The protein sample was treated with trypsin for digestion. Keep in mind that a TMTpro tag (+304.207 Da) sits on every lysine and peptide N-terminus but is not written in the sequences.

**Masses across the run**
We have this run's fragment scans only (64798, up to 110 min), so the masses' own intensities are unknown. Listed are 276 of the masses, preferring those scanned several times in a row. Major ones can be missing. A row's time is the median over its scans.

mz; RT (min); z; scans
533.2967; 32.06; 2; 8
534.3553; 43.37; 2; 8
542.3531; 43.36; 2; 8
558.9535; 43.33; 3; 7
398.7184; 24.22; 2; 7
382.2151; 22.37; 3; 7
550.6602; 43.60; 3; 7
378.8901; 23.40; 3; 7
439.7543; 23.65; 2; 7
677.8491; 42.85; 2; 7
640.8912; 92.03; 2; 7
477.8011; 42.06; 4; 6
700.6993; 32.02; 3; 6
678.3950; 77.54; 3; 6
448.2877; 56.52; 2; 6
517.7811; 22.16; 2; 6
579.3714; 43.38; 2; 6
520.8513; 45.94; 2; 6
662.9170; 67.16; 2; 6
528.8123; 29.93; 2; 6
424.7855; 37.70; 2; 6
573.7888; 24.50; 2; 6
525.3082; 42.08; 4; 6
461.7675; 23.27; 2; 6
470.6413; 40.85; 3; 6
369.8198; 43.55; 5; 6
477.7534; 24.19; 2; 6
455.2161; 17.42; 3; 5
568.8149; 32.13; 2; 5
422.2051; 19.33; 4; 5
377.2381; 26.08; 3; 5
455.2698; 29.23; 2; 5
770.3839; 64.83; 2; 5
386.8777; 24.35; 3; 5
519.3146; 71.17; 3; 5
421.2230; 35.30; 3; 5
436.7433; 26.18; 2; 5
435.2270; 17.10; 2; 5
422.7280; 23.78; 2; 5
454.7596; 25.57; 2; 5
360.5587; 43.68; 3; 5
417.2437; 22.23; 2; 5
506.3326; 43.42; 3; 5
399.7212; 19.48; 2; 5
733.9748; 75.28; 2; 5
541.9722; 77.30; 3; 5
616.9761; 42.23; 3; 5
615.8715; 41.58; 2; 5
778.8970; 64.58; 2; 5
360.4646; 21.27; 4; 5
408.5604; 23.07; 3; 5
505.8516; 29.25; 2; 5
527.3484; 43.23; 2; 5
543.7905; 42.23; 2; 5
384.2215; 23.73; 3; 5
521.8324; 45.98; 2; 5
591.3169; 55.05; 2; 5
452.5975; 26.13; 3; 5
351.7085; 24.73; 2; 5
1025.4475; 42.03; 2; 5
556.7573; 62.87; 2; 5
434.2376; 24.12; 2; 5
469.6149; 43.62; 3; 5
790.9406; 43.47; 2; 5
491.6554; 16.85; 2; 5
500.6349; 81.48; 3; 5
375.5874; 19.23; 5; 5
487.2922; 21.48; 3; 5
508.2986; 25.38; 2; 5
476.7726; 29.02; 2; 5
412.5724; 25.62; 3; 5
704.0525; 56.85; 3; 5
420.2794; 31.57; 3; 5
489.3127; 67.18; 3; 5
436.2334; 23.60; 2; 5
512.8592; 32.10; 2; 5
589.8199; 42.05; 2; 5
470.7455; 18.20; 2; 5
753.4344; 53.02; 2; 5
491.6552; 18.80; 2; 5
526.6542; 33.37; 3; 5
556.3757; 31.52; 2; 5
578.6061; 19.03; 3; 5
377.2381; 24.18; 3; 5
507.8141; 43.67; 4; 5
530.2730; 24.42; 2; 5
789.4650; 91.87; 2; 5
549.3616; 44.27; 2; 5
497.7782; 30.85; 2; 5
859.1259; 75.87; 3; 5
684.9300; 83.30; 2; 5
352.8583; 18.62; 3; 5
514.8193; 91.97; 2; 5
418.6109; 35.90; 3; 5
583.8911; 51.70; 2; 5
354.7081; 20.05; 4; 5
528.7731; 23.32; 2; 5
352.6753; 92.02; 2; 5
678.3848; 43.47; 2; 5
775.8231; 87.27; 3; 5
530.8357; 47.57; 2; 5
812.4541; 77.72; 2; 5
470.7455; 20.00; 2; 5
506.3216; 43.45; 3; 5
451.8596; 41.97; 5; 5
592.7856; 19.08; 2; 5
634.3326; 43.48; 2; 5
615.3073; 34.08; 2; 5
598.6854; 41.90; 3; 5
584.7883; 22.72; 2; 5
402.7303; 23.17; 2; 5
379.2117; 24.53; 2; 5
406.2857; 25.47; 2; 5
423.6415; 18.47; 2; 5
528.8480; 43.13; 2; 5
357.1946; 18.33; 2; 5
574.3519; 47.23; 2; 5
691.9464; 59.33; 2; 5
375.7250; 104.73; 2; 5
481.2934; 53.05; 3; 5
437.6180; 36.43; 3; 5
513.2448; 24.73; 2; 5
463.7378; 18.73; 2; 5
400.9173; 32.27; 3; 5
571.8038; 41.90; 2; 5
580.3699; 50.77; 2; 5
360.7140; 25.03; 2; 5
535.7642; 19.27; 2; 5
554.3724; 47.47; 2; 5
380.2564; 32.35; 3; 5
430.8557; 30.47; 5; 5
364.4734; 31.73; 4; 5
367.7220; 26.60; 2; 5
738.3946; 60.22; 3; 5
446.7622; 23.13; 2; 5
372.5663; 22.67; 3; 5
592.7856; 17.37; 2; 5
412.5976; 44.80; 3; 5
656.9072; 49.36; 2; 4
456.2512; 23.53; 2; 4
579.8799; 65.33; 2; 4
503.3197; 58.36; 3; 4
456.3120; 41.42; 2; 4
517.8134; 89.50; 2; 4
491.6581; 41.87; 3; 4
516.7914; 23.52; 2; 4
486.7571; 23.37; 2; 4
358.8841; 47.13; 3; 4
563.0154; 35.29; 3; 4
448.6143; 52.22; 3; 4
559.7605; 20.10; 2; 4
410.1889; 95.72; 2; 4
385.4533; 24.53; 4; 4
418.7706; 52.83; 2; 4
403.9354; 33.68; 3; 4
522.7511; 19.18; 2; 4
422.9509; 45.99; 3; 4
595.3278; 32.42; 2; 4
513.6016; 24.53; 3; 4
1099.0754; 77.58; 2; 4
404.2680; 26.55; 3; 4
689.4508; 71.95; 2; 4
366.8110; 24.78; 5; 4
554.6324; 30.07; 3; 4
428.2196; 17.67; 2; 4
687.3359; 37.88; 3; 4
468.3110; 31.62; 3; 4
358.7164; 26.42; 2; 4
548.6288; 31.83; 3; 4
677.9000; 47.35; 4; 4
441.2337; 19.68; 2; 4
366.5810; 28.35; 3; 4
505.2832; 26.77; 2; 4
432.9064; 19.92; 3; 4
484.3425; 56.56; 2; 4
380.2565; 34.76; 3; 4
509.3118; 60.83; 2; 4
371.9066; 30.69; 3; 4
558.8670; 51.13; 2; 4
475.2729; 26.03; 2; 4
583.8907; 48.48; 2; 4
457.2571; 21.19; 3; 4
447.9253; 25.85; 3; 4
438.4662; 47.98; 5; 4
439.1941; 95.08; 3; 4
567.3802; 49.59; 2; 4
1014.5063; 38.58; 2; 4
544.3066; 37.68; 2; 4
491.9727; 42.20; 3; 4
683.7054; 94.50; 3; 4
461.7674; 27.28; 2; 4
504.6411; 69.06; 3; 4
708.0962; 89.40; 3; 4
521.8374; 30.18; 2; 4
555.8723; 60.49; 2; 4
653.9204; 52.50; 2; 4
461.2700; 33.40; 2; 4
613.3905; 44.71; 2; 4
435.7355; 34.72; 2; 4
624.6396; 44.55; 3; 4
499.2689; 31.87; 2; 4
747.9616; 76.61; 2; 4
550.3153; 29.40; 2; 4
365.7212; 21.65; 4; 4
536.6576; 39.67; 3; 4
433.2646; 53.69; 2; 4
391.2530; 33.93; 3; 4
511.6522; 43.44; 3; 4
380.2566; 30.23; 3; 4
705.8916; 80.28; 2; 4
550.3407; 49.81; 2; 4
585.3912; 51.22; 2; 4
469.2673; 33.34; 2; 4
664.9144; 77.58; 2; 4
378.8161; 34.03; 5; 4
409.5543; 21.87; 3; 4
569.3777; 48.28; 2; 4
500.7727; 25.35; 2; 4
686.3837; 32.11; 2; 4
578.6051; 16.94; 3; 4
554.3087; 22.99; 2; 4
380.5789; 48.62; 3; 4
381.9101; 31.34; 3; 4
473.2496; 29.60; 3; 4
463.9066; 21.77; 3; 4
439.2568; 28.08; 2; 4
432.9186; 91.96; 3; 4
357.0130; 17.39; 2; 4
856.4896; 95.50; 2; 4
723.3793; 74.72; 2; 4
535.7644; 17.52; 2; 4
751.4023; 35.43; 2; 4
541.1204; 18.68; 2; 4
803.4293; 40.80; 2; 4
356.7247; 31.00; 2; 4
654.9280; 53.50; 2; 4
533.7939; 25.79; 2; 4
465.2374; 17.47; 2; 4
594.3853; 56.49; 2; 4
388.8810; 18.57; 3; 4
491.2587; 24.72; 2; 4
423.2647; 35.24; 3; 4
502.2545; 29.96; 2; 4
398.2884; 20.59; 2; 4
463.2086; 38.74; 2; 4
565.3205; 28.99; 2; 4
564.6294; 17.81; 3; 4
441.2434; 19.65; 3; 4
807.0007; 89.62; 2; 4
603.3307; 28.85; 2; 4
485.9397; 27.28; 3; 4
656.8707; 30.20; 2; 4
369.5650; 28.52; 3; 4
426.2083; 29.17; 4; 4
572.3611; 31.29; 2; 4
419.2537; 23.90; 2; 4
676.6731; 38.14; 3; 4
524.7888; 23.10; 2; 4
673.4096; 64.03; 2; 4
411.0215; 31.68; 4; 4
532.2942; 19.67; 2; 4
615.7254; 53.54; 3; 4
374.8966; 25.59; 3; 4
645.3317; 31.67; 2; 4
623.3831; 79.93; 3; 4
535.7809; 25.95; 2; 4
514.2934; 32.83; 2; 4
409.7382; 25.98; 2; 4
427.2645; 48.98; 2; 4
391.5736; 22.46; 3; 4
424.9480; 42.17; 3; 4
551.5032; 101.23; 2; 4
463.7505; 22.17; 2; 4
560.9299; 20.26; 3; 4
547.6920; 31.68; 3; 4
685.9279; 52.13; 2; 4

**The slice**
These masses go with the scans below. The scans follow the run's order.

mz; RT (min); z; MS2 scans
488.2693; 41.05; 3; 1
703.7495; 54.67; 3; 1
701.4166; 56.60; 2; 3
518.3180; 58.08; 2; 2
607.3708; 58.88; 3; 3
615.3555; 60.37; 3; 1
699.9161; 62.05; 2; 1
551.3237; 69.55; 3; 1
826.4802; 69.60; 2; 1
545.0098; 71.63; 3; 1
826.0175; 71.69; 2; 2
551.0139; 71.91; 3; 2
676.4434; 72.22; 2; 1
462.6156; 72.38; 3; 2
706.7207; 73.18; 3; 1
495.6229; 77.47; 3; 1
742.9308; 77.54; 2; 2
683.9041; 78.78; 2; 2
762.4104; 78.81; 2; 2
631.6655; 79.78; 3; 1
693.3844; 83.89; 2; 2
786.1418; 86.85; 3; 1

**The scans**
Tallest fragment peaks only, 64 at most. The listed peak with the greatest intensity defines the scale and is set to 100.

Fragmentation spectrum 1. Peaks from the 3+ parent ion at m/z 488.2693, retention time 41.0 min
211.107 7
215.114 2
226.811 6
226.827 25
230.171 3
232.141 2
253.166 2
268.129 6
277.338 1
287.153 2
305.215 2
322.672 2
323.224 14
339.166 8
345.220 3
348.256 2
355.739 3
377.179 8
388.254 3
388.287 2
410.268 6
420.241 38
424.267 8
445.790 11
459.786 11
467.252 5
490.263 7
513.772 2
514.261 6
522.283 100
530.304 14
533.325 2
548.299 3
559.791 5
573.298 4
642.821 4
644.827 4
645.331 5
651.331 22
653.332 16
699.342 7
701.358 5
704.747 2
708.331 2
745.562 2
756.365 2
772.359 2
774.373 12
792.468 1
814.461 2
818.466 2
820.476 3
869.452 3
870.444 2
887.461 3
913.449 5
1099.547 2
Labelled peaks:
y2	232.141
y3	345.220
y5	530.304
y6	645.331
y7	774.373
y9++	522.283
b1	420.241
b2	533.325
b4	818.466
b5++	467.252
b7++	559.791
y2-NH3	215.114
y7-H2O	756.365
y8-NH3	913.449
y9-NH3++	513.772
internal IRED	514.261
tag ion	305.215
Suggested sequence: DIREDANLGR
Reliability: very strong, 99%

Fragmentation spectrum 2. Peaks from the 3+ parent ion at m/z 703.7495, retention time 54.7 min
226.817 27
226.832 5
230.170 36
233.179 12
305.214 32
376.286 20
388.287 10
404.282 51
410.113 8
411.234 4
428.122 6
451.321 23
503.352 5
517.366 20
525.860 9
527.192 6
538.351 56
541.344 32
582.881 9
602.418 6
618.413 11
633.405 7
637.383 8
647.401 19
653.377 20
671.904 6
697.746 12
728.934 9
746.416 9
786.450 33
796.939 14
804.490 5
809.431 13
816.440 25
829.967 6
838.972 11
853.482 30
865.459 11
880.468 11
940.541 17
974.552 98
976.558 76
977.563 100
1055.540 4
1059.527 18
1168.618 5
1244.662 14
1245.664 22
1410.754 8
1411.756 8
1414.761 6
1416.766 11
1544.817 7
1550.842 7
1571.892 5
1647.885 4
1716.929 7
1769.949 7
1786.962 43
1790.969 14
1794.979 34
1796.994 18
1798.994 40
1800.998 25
Labelled peaks:
y1	451.321
y2	538.351
y3	653.377
y4	816.440
y6	1059.527
y7++	746.416
y8++	796.939
y9++	853.482
b1	404.282
b2	517.366
b3	618.413
b4++	525.860
b5++	582.881
b6++	647.401
b7++	728.934
b8	1571.892
b8++	786.450
b9++	829.967
a1	376.286
parent-H2O+++	697.746
tag ion	305.214
Suggested sequence: VLTKNEYDSK
Reliability: very strong, 99%

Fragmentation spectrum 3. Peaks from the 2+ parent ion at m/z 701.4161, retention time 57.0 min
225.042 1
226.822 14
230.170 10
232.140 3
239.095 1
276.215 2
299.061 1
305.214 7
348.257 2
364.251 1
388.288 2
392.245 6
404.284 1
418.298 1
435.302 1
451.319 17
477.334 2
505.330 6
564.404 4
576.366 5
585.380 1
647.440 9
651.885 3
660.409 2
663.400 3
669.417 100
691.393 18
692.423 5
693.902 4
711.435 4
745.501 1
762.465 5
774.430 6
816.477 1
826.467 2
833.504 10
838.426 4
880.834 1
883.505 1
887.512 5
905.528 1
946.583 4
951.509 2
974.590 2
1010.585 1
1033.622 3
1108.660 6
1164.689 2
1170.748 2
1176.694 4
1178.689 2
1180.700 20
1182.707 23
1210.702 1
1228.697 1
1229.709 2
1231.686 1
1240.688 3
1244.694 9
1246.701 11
Labelled peaks:
y1	451.319
y2	564.404
y3	711.435
y4	826.467
y6	1010.585
b1	392.245
b2	505.330
b3	576.366
b4	691.393
b5	838.426
b6	951.509
y3-CH4SO	647.440
y4-CH4SO	762.465
y5-CH4SO	833.504
y6-CH4SO	946.583
b5-CH4SO	774.430
b6-CH4SO	887.512
a1	364.251
a2	477.334
a4	663.400
parent-CH4SO++	669.417
tag ion	305.214
Suggested sequence: SLADM(ox)IK
Reliability: very strong, 99%

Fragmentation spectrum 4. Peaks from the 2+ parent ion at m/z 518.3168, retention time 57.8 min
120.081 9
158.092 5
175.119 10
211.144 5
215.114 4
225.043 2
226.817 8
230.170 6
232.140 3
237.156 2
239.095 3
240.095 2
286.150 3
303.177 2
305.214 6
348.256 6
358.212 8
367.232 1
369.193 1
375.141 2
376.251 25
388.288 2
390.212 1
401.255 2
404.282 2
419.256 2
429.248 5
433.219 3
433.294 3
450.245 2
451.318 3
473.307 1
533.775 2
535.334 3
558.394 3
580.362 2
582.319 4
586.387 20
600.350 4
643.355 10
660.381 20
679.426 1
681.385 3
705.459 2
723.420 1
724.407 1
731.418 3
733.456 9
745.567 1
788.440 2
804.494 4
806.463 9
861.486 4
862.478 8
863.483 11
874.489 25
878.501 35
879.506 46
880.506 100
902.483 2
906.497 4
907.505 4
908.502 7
Labelled peaks:
y1	175.119
y2	232.140
y3	303.177
y4	450.245
y6	660.381
b1	376.251
b2	473.307
b3	586.387
b4	733.456
b5	804.494
y1-NH3	158.092
y2-NH3	215.114
y3-NH3	286.150
y4-NH3	433.219
y6-NH3	643.355
a1	348.256
a3	558.394
a4	705.459
internal PLF	358.212
internal PLFA	429.248
imm. F	120.081
tag ion	305.214
Suggested sequence: APLFAGR
Reliability: very strong, 99%

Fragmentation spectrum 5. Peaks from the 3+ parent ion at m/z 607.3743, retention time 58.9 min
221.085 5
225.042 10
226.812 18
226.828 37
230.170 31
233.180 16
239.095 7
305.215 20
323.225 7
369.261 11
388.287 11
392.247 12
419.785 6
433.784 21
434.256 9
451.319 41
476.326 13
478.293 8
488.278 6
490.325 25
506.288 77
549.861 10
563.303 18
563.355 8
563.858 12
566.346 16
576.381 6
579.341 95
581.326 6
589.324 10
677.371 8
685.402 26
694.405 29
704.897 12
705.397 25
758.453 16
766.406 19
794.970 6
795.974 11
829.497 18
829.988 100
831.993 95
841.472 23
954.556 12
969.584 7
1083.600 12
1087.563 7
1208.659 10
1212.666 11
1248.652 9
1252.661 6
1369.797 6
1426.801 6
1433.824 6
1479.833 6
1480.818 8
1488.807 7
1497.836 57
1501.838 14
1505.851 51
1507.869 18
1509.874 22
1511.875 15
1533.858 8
Labelled peaks:
y1	451.319
y2	566.346
y3	694.405
y4	841.472
y5	954.556
y6	1083.600
b1++	369.261
b2++	433.784
b3++	490.325
b4++	563.858
b6	1369.797
b6++	685.402
tag ion	305.215
Suggested sequence: KELFQDK
Reliability: very strong, 99%

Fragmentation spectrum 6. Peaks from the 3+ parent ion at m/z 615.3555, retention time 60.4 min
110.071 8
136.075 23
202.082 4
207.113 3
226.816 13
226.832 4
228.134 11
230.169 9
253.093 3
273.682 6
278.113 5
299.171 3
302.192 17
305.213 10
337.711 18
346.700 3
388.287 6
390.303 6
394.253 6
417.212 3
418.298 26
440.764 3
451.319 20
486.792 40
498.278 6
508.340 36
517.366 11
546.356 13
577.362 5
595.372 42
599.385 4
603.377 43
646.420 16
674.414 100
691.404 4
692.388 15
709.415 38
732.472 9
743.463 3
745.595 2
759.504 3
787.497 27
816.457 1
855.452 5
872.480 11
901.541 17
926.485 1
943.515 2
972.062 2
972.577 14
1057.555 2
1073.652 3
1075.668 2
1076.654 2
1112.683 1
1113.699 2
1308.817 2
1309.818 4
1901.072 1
Labelled peaks:
y1	451.319
y2	508.340
y3	595.372
y4	709.415
y5	872.480
y6	943.515
y7	1057.555
b1	418.298
b2	546.356
b3	603.377
b4	674.414
b5	787.497
b6	901.541
b7	972.577
y3-H2O	577.362
y4-H2O	691.404
y4-NH3	692.388
y4-NH3++	346.700
y5-NH3	855.452
y6-NH3	926.485
a1	390.303
a4	646.420
a5	759.504
internal NS	202.082
internal IN	228.134
internal YN	278.113
internal AIN	299.171
imm. Y	136.075
tag ion	305.213
Suggested sequence: IQGAINAYNSGK
Reliability: weak, 50%
Other contenders: IQGALNAYNSGK - weak, 50%
Mass alone cannot separate the I and L versions.

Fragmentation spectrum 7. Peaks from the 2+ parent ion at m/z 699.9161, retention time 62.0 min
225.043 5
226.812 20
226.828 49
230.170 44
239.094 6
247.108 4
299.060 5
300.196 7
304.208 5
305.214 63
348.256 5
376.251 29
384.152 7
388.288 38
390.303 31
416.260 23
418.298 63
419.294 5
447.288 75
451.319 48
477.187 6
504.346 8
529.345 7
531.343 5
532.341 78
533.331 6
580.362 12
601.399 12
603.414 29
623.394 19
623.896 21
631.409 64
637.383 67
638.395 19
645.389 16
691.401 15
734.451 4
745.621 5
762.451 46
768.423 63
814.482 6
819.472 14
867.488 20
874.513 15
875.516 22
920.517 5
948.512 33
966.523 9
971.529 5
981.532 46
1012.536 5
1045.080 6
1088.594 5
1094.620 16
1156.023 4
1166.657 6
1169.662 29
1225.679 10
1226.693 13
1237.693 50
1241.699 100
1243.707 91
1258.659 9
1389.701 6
Labelled peaks:
y1	451.319
y2	580.362
y3	637.383
y4	768.423
y5	867.488
y6	981.532
b1	418.298
b2	532.341
b3	631.409
b4	762.451
b5	819.472
b6	948.512
a1	390.303
a2	504.346
a3	603.414
a4	734.451
a6	920.517
parent-NH3++	691.401
tag ion	305.214
Suggested sequence: LNVMGEK
Reliability: very strong, 99%

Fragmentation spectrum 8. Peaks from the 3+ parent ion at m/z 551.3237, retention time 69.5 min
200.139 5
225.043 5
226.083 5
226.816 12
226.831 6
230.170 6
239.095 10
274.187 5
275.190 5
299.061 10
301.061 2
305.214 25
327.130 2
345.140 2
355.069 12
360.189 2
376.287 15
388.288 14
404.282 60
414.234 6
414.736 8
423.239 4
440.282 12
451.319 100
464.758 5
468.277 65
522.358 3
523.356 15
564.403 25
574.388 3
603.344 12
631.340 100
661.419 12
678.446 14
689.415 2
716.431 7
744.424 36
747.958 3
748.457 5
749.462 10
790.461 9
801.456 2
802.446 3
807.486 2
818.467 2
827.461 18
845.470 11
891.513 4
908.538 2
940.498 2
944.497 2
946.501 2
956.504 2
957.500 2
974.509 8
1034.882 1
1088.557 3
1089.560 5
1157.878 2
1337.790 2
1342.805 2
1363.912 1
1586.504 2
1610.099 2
Labelled peaks:
y1	451.319
y2	564.403
y3	678.446
y4	807.486
y5	908.538
b1	468.277
b2	631.340
b3	744.424
b4	845.470
b5	974.509
b6	1088.557
y3-NH3	661.419
y4-NH3	790.461
y5-NH3	891.513
b4-H2O	827.461
b5-H2O	956.504
a1	440.282
a2	603.344
a3	716.431
internal TEN-H2O	327.130
internal TEN	345.140
tag ion	305.214
b6 isotope	1089.560
Suggested sequence: YYLTENLK
Reliability: very strong, 99%

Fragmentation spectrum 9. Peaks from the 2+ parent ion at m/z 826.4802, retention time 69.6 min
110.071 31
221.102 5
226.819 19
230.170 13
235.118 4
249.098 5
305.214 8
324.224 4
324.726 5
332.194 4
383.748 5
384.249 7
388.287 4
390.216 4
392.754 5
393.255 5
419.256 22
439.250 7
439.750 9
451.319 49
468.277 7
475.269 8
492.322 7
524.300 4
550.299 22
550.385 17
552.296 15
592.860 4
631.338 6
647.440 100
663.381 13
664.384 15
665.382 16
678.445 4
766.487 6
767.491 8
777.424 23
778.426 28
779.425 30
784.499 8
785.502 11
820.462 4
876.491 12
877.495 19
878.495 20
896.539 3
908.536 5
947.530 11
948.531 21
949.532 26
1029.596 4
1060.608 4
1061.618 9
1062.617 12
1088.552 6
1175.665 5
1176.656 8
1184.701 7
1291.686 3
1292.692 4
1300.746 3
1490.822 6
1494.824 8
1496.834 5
Same neutral mass as scan 8, at another charge and at about the same time. The peaks in common include that scan's b1, b2, b6, y1, y3 and y5.
Labelled peaks:
y1	451.319
y3	678.445
y5	908.536
b1	468.277
b2	631.338
b6	1088.552
tag ion	305.214
Suggested sequence: YYLTENLK
Reliability: strong, 90%

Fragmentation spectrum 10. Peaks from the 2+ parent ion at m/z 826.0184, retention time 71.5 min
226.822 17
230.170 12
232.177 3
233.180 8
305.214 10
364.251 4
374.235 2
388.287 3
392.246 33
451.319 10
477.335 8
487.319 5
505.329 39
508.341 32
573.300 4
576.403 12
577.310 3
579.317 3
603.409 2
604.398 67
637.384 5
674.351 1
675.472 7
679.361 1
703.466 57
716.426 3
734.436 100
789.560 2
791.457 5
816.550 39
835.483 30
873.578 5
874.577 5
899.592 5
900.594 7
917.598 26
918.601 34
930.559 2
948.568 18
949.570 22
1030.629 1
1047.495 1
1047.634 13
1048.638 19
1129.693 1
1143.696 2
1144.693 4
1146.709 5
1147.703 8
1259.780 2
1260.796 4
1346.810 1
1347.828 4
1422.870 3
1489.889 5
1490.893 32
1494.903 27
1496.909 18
Labelled peaks:
y1	451.319
y2	508.341
y3	637.384
y4	734.436
y5	835.483
y6	948.568
y7	1047.634
y8	1146.709
y9	1259.780
b1	392.246
b2	505.329
b3	604.398
b4	703.466
b5	816.550
b6	917.598
b8	1143.696
y4-H2O	716.426
y6-H2O	930.559
b2-H2O	487.319
b6-H2O	899.592
a1	364.251
a2	477.335
a3	576.403
a4	675.472
tag ion	305.214
y6 isotope	949.570
Suggested sequence: SLVVLTPEGK
Reliability: very strong, 99%

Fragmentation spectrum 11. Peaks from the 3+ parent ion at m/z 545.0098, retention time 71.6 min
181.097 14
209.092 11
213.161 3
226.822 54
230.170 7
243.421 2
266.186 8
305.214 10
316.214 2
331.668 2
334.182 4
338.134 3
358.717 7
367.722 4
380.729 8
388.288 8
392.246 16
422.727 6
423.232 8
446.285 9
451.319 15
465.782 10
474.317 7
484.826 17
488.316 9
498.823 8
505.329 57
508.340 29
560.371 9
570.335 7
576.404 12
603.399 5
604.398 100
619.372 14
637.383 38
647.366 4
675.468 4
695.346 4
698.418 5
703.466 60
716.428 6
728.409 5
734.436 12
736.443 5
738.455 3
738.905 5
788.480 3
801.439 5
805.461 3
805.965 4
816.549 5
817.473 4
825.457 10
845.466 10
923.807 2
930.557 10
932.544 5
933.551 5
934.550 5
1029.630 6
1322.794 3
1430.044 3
Compared with scan 10, this peptide measures about 18.01 Da lighter. The peaks in common include that scan's b2, b3, b4, b5, y1, y2, y3 and y4. Moved by the same mass: that scan's y5 to 817.473, y6 to 930.557, y7 to 1029.630.
Labelled peaks:
y1	451.319
y2	508.340
y3	637.383
y4	734.436
y4++	367.722
y5	817.473
y6	930.557
y6++	465.782
y7	1029.630
b1	392.246
b2	505.329
b3	604.398
b4	703.466
b5	816.549
y3-H2O	619.372
y4-H2O	716.428
y4-H2O++	358.717
a3	576.404
a4	675.468
internal T(-h2o)P	181.097
internal LV	213.161
tag ion	305.214
Suggested sequence: SLVVLT(-h2o)PEGK
Reliability: strong, 90%

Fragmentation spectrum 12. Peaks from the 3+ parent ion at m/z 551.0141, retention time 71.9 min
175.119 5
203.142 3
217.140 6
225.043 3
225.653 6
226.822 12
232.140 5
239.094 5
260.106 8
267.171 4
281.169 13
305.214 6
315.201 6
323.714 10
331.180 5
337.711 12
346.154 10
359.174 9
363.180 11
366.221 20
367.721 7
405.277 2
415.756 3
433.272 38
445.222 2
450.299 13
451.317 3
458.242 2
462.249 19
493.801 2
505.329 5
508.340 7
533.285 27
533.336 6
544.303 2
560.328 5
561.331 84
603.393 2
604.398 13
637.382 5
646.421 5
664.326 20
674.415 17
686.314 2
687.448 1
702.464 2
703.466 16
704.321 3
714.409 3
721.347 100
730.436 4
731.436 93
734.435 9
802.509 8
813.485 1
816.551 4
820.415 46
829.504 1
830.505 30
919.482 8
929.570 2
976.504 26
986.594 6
Same neutral mass as scan 10, at another charge and at about the same time. The peaks in common include scan 10's b2, b3, b4, b5, y1, y2, y3 and y4.
Labelled peaks:
y1	451.317
y2	508.340
y3	637.382
y4	734.435
y4++	367.721
b2	505.329
b3	604.398
b4	703.466
b5	816.551
tag ion	305.214
Suggested sequence: SLVVLTPEGK
Reliability: strong, 90%
Likely also present: QQIGVVGMAVMGR, 3+, precursor 550.64. Ions: y1 175.119, y2 232.140, y3 363.180, y4 462.249, y5 533.285, b2 561.331, y6 664.326, b3 674.415, y7 721.347, b4 731.436, y8 820.415, b5 830.505, y9 919.482, b6 929.570, y10 976.504, b7 986.594

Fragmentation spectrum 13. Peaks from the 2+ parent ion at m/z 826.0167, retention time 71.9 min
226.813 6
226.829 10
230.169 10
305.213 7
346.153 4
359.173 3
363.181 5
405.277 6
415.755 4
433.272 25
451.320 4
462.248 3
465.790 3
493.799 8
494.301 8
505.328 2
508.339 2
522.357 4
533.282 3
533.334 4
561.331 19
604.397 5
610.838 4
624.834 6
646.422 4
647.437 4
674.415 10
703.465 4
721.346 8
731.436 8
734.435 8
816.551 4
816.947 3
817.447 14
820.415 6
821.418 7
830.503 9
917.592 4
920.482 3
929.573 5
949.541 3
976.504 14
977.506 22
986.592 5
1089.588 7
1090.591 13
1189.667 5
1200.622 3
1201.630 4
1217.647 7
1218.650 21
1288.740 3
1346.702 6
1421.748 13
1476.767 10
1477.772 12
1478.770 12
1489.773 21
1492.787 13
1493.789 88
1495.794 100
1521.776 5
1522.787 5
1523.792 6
The same neutral mass as scan 12, in a different charge state and at about the same time. Recurring here: scan 12's b2, b3, b4, b5, y1, y2 and y4.
Labelled peaks:
y1	451.320
y2	508.339
y4	734.435
b2	505.328
b3	604.397
b4	703.465
b5	816.551
b6	917.592
tag ion	305.213
Suggested sequence: SLVVLTPEGK
Reliability: strong, 90%

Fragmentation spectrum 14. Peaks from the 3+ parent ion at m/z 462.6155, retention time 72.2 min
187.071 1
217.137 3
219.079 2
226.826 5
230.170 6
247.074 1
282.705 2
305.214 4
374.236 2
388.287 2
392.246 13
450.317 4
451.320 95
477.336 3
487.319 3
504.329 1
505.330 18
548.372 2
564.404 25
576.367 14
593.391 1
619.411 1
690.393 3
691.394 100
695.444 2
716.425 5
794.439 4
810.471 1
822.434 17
Against scan 3, the neutral mass is about 15.99 Da lighter. The peaks in common include scan 3's b1, b2, b3, b4, y1 and y2. Moved by the same mass: scan 3's b5 to 822.434, y3 to 695.444, y4 to 810.471.
Labelled peaks:
y1	451.320
y2	564.404
y2++	282.705
y3	695.444
y4	810.471
b1	392.246
b2	505.330
b3	576.367
b4	691.394
b5	822.434
b2-H2O	487.319
a2	477.336
a3	548.372
a5	794.439
internal AD	187.071
internal DM-CO	219.079
internal DM	247.074
tag ion	305.214
Suggested sequence: SLADMIK
Reliability: very strong, 99%

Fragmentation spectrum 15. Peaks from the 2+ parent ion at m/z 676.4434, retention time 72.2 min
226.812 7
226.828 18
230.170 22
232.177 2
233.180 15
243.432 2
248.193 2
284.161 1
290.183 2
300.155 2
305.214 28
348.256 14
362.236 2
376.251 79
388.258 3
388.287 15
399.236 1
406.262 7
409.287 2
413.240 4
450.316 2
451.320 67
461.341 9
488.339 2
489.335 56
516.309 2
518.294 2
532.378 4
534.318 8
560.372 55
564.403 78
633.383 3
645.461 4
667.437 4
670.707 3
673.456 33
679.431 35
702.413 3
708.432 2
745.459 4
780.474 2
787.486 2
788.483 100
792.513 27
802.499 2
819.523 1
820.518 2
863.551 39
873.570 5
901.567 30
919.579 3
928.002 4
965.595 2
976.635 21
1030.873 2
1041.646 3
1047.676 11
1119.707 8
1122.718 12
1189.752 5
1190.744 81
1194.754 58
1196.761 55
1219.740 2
Labelled peaks:
y1	451.320
y2	564.403
y3	679.431
y4	792.513
y5	863.551
y6	976.635
b1	376.251
b2	489.335
b3	560.372
b4	673.456
b5	788.483
b6	901.567
a1	348.256
a2	461.341
a3	532.378
a4	645.461
a6	873.570
parent-H2O++	667.437
internal ALD	300.155
internal IALD	413.240
tag ion	305.214
Suggested sequence: AIALDIK
Reliability: strong, 90%

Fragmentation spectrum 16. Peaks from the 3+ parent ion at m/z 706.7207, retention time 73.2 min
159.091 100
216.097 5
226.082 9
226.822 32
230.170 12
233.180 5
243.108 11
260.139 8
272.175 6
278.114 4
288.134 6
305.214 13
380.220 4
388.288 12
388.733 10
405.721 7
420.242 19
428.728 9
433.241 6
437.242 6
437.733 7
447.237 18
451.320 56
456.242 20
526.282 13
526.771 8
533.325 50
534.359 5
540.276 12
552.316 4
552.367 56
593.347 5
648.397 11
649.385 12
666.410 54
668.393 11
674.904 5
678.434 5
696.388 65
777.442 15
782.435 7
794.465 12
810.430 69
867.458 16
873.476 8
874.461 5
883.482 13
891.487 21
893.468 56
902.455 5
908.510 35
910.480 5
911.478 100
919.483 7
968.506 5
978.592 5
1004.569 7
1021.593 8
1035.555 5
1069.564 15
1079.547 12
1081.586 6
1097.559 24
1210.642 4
Labelled peaks:
y1	451.320
y2	552.367
y3	666.410
y4	794.465
y5	908.510
y6	1021.593
b1	420.242
b2	533.325
b3	696.388
b4	810.430
b5	911.478
b6	1097.559
b7	1210.642
y2-H2O	534.359
y3-H2O	648.397
y3-NH3	649.385
y4-NH3	777.442
y4-H2O++	388.733
y5-NH3	891.487
y6-NH3	1004.569
b5-H2O	893.468
b6-H2O	1079.547
a3	668.393
a4	782.435
a5	883.482
a6	1069.564
internal NT	216.097
internal NQ	243.108
internal TW-CO	260.139
internal YN	278.114
internal TW	288.134
imm. W	159.091
tag ion	305.214
Suggested sequence: DLYNTWINQNTK
Reliability: very strong, 99%

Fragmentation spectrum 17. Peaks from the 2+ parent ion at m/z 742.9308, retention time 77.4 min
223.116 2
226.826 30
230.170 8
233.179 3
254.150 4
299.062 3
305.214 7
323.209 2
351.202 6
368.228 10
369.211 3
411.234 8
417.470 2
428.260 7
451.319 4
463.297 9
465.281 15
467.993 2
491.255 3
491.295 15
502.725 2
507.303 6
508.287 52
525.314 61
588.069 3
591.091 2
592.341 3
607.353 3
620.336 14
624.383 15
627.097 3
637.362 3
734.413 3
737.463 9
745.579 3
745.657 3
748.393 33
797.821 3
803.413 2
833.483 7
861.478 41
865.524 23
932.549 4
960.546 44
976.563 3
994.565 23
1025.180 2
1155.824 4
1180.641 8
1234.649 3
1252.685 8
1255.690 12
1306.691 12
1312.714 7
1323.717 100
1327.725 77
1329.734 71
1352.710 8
Labelled peaks:
y4	428.260
y5	525.314
y6	624.383
y7	737.463
y8	865.524
y9	994.565
b1	491.295
b2	620.336
b3	748.393
b4	861.478
b5	960.546
y4-NH3	411.234
y5-NH3	508.287
y6-NH3	607.353
y9-H2O	976.563
a1	463.297
a2	592.341
a4	833.483
a5	932.549
parent-NH3++	734.413
internal PGV	254.150
internal VPPG	351.202
tag ion	305.214
Suggested sequence: WEQLVPPGVR
Reliability: very strong, 99%

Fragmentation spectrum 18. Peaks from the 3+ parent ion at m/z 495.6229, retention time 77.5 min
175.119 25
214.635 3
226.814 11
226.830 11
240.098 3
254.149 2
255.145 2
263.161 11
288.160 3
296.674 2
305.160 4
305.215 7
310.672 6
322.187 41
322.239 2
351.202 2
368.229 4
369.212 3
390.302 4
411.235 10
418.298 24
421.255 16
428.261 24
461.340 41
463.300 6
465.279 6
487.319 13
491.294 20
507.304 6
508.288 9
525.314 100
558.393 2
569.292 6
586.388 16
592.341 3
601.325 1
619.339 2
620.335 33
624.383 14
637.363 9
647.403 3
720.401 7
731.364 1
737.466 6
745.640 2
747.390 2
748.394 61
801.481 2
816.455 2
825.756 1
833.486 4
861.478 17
The same neutral mass as scan 17, at another charge and at about the same time. Recurring here: scan 17's b1, b2, b3, b4, y4, y5, y6 and y7.
Labelled peaks:
y1	175.119
y4	428.261
y4++	214.635
y5	525.314
y5++	263.161
y6	624.383
y7	737.466
b1	491.294
b2	620.335
b3	748.394
b4	861.478
y4-NH3	411.235
y5-NH3	508.288
b3-NH3	731.364
a1	463.300
a2	592.341
a3	720.401
a4	833.486
internal PGV	254.149
internal VPPG	351.202
tag ion	305.215
Suggested sequence: WEQLVPPGVR
Reliability: very strong, 99%

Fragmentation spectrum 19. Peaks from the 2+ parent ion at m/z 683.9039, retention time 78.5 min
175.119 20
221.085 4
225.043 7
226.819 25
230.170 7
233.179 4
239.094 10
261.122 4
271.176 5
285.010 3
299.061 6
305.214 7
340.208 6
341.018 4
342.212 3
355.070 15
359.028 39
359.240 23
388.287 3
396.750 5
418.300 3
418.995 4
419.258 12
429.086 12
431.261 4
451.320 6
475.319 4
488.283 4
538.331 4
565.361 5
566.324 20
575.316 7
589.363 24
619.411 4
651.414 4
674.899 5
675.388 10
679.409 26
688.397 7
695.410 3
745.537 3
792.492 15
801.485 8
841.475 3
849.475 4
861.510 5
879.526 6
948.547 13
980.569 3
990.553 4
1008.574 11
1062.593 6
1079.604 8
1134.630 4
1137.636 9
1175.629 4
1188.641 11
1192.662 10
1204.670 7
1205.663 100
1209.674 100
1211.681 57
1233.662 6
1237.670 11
Labelled peaks:
y1	175.119
y3	359.240
y4	488.283
y5	575.316
y6	688.397
y7	801.485
y8	948.547
b1	419.258
b2	566.324
b3	679.409
b4	792.492
b5	879.526
b6	1008.574
b7	1079.604
y2-NH3	271.176
y3-NH3	342.212
b5-H2O	861.510
b6-H2O	990.553
a2	538.331
a3	651.414
a6	980.569
parent-H2O++	674.899
parent-NH3++	675.388
tag ion	305.214
Suggested sequence: NFLISEALR
Reliability: very strong, 99%

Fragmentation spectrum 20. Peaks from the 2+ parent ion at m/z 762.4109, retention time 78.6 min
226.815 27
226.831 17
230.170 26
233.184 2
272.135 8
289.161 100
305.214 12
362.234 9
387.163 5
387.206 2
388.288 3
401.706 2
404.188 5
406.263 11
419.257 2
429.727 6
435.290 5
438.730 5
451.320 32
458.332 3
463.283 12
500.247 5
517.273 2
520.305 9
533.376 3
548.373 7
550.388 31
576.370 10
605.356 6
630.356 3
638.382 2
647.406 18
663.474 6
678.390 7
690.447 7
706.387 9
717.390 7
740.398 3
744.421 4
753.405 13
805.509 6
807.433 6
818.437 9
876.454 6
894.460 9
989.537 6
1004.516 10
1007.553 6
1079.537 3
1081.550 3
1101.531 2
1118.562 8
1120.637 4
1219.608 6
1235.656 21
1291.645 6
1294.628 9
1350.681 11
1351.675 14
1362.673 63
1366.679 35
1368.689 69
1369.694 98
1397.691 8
Labelled peaks:
y3	289.161
y4	404.188
y5	517.273
y6	630.356
y7	717.390
y8	818.437
y9	1004.516
y10	1118.562
b1	406.263
b2	520.305
b3	706.387
b4	807.433
b5	894.460
b6	1007.553
b7	1120.637
b8	1235.656
y3-NH3	272.135
y4-NH3	387.163
y5-NH3	500.247
y10-NH3	1101.531
b5-H2O	876.454
b6-H2O	989.537
a3	678.390
parent-H2O++	753.405
tag ion	305.214
Suggested sequence: TNWTSLLN(deam)GGR
Reliability: very strong, 99%

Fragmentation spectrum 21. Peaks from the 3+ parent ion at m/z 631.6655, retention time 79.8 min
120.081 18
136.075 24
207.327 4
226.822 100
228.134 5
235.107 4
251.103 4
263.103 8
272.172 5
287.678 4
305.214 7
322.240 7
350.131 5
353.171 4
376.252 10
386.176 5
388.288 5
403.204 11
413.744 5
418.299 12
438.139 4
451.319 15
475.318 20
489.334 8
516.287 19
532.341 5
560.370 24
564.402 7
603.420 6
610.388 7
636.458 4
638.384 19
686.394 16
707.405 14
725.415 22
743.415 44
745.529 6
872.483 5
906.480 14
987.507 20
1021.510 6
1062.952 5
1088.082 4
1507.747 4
Labelled peaks:
y3	403.204
y4	516.287
y6	686.394
y7	743.415
y8	906.480
y9	1021.510
b1	418.299
b2	475.318
b3	638.384
b4	725.415
b5	872.483
b6	987.507
y3-NH3	386.176
b4-H2O	707.405
a3	610.388
internal IN	228.134
internal SF	235.107
internal YS	251.103
internal FD	263.103
internal SFD	350.131
imm. F	120.081
imm. Y	136.075
tag ion	305.214
Suggested sequence: IGYSFDYGGLINNR
Reliability: very strong, 99%

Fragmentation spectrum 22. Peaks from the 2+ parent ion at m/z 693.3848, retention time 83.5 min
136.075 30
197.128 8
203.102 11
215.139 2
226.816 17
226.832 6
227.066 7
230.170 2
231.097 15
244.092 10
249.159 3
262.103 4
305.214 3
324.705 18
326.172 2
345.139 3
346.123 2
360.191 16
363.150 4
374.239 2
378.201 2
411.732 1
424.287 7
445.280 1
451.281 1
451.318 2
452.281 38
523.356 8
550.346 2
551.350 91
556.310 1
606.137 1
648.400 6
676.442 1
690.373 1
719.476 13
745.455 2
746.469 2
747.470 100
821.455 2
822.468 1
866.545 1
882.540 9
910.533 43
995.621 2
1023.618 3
Labelled peaks:
y2	262.103
y3	363.150
b1	452.281
b2	551.350
b3	648.400
b4	747.470
b5	910.533
b6	1023.618
y2-H2O	244.092
y3-H2O	345.139
y3-NH3	346.123
a1	424.287
a2	523.356
a4	719.476
a5	882.540
a6	995.621
internal VP	197.128
internal TE-CO	203.102
internal IT	215.139
internal TE	231.097
internal PVY	360.191
internal YIT	378.201
imm. Y	136.075
tag ion	305.214
Suggested sequence: FVPVYITEN
Reliability: very strong, 99%

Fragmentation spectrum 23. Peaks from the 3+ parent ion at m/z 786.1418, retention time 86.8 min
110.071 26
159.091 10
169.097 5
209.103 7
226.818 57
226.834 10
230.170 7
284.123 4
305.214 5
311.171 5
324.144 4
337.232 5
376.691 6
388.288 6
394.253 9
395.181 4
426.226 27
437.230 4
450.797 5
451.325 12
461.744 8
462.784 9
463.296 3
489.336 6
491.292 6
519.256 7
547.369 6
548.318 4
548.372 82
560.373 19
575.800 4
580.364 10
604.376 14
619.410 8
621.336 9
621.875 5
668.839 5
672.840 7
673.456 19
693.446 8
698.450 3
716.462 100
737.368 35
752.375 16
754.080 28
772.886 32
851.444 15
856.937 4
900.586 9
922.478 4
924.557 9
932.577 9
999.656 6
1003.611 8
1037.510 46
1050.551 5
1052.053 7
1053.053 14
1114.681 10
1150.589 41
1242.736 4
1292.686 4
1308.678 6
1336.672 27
Labelled peaks:
y1	451.325
y2	580.364
y3	693.446
y6	932.577
y7	1003.611
y10	1242.736
y10++	621.875
b2	489.336
b3	560.373
b4	673.456
b6	900.586
b7	999.656
b8	1114.681
tag ion	305.214
Suggested sequence: ALAINLVDPAAAGT(-h2o)VIEK
Reliability: weak, 40%

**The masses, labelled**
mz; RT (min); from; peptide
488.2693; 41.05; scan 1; DIREDANLGR
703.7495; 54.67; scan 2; VLTKNEYDSK
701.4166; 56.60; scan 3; SLADM(ox)IK
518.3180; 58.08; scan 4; APLFAGR
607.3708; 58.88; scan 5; KELFQDK
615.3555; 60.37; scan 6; IQGAINAYNSGK (I or L uncertain)
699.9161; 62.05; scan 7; LNVMGEK
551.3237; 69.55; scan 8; YYLTENLK
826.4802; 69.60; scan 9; YYLTENLK
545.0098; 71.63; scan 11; SLVVLT(-h2o)PEGK
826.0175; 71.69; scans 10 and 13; SLVVLTPEGK
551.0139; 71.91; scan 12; SLVVLTPEGK
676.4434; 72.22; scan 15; AIALDIK
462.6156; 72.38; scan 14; SLADMIK
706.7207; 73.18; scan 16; DLYNTWINQNTK
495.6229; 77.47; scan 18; WEQLVPPGVR
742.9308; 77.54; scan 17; WEQLVPPGVR
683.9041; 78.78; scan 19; NFLISEALR
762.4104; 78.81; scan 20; TNWTSLLN(deam)GGR
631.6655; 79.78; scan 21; IGYSFDYGGLINNR
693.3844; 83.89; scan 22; FVPVYITEN
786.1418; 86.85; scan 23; ALAINLVDPAAAGT(-h2o)VIEK (only a guess)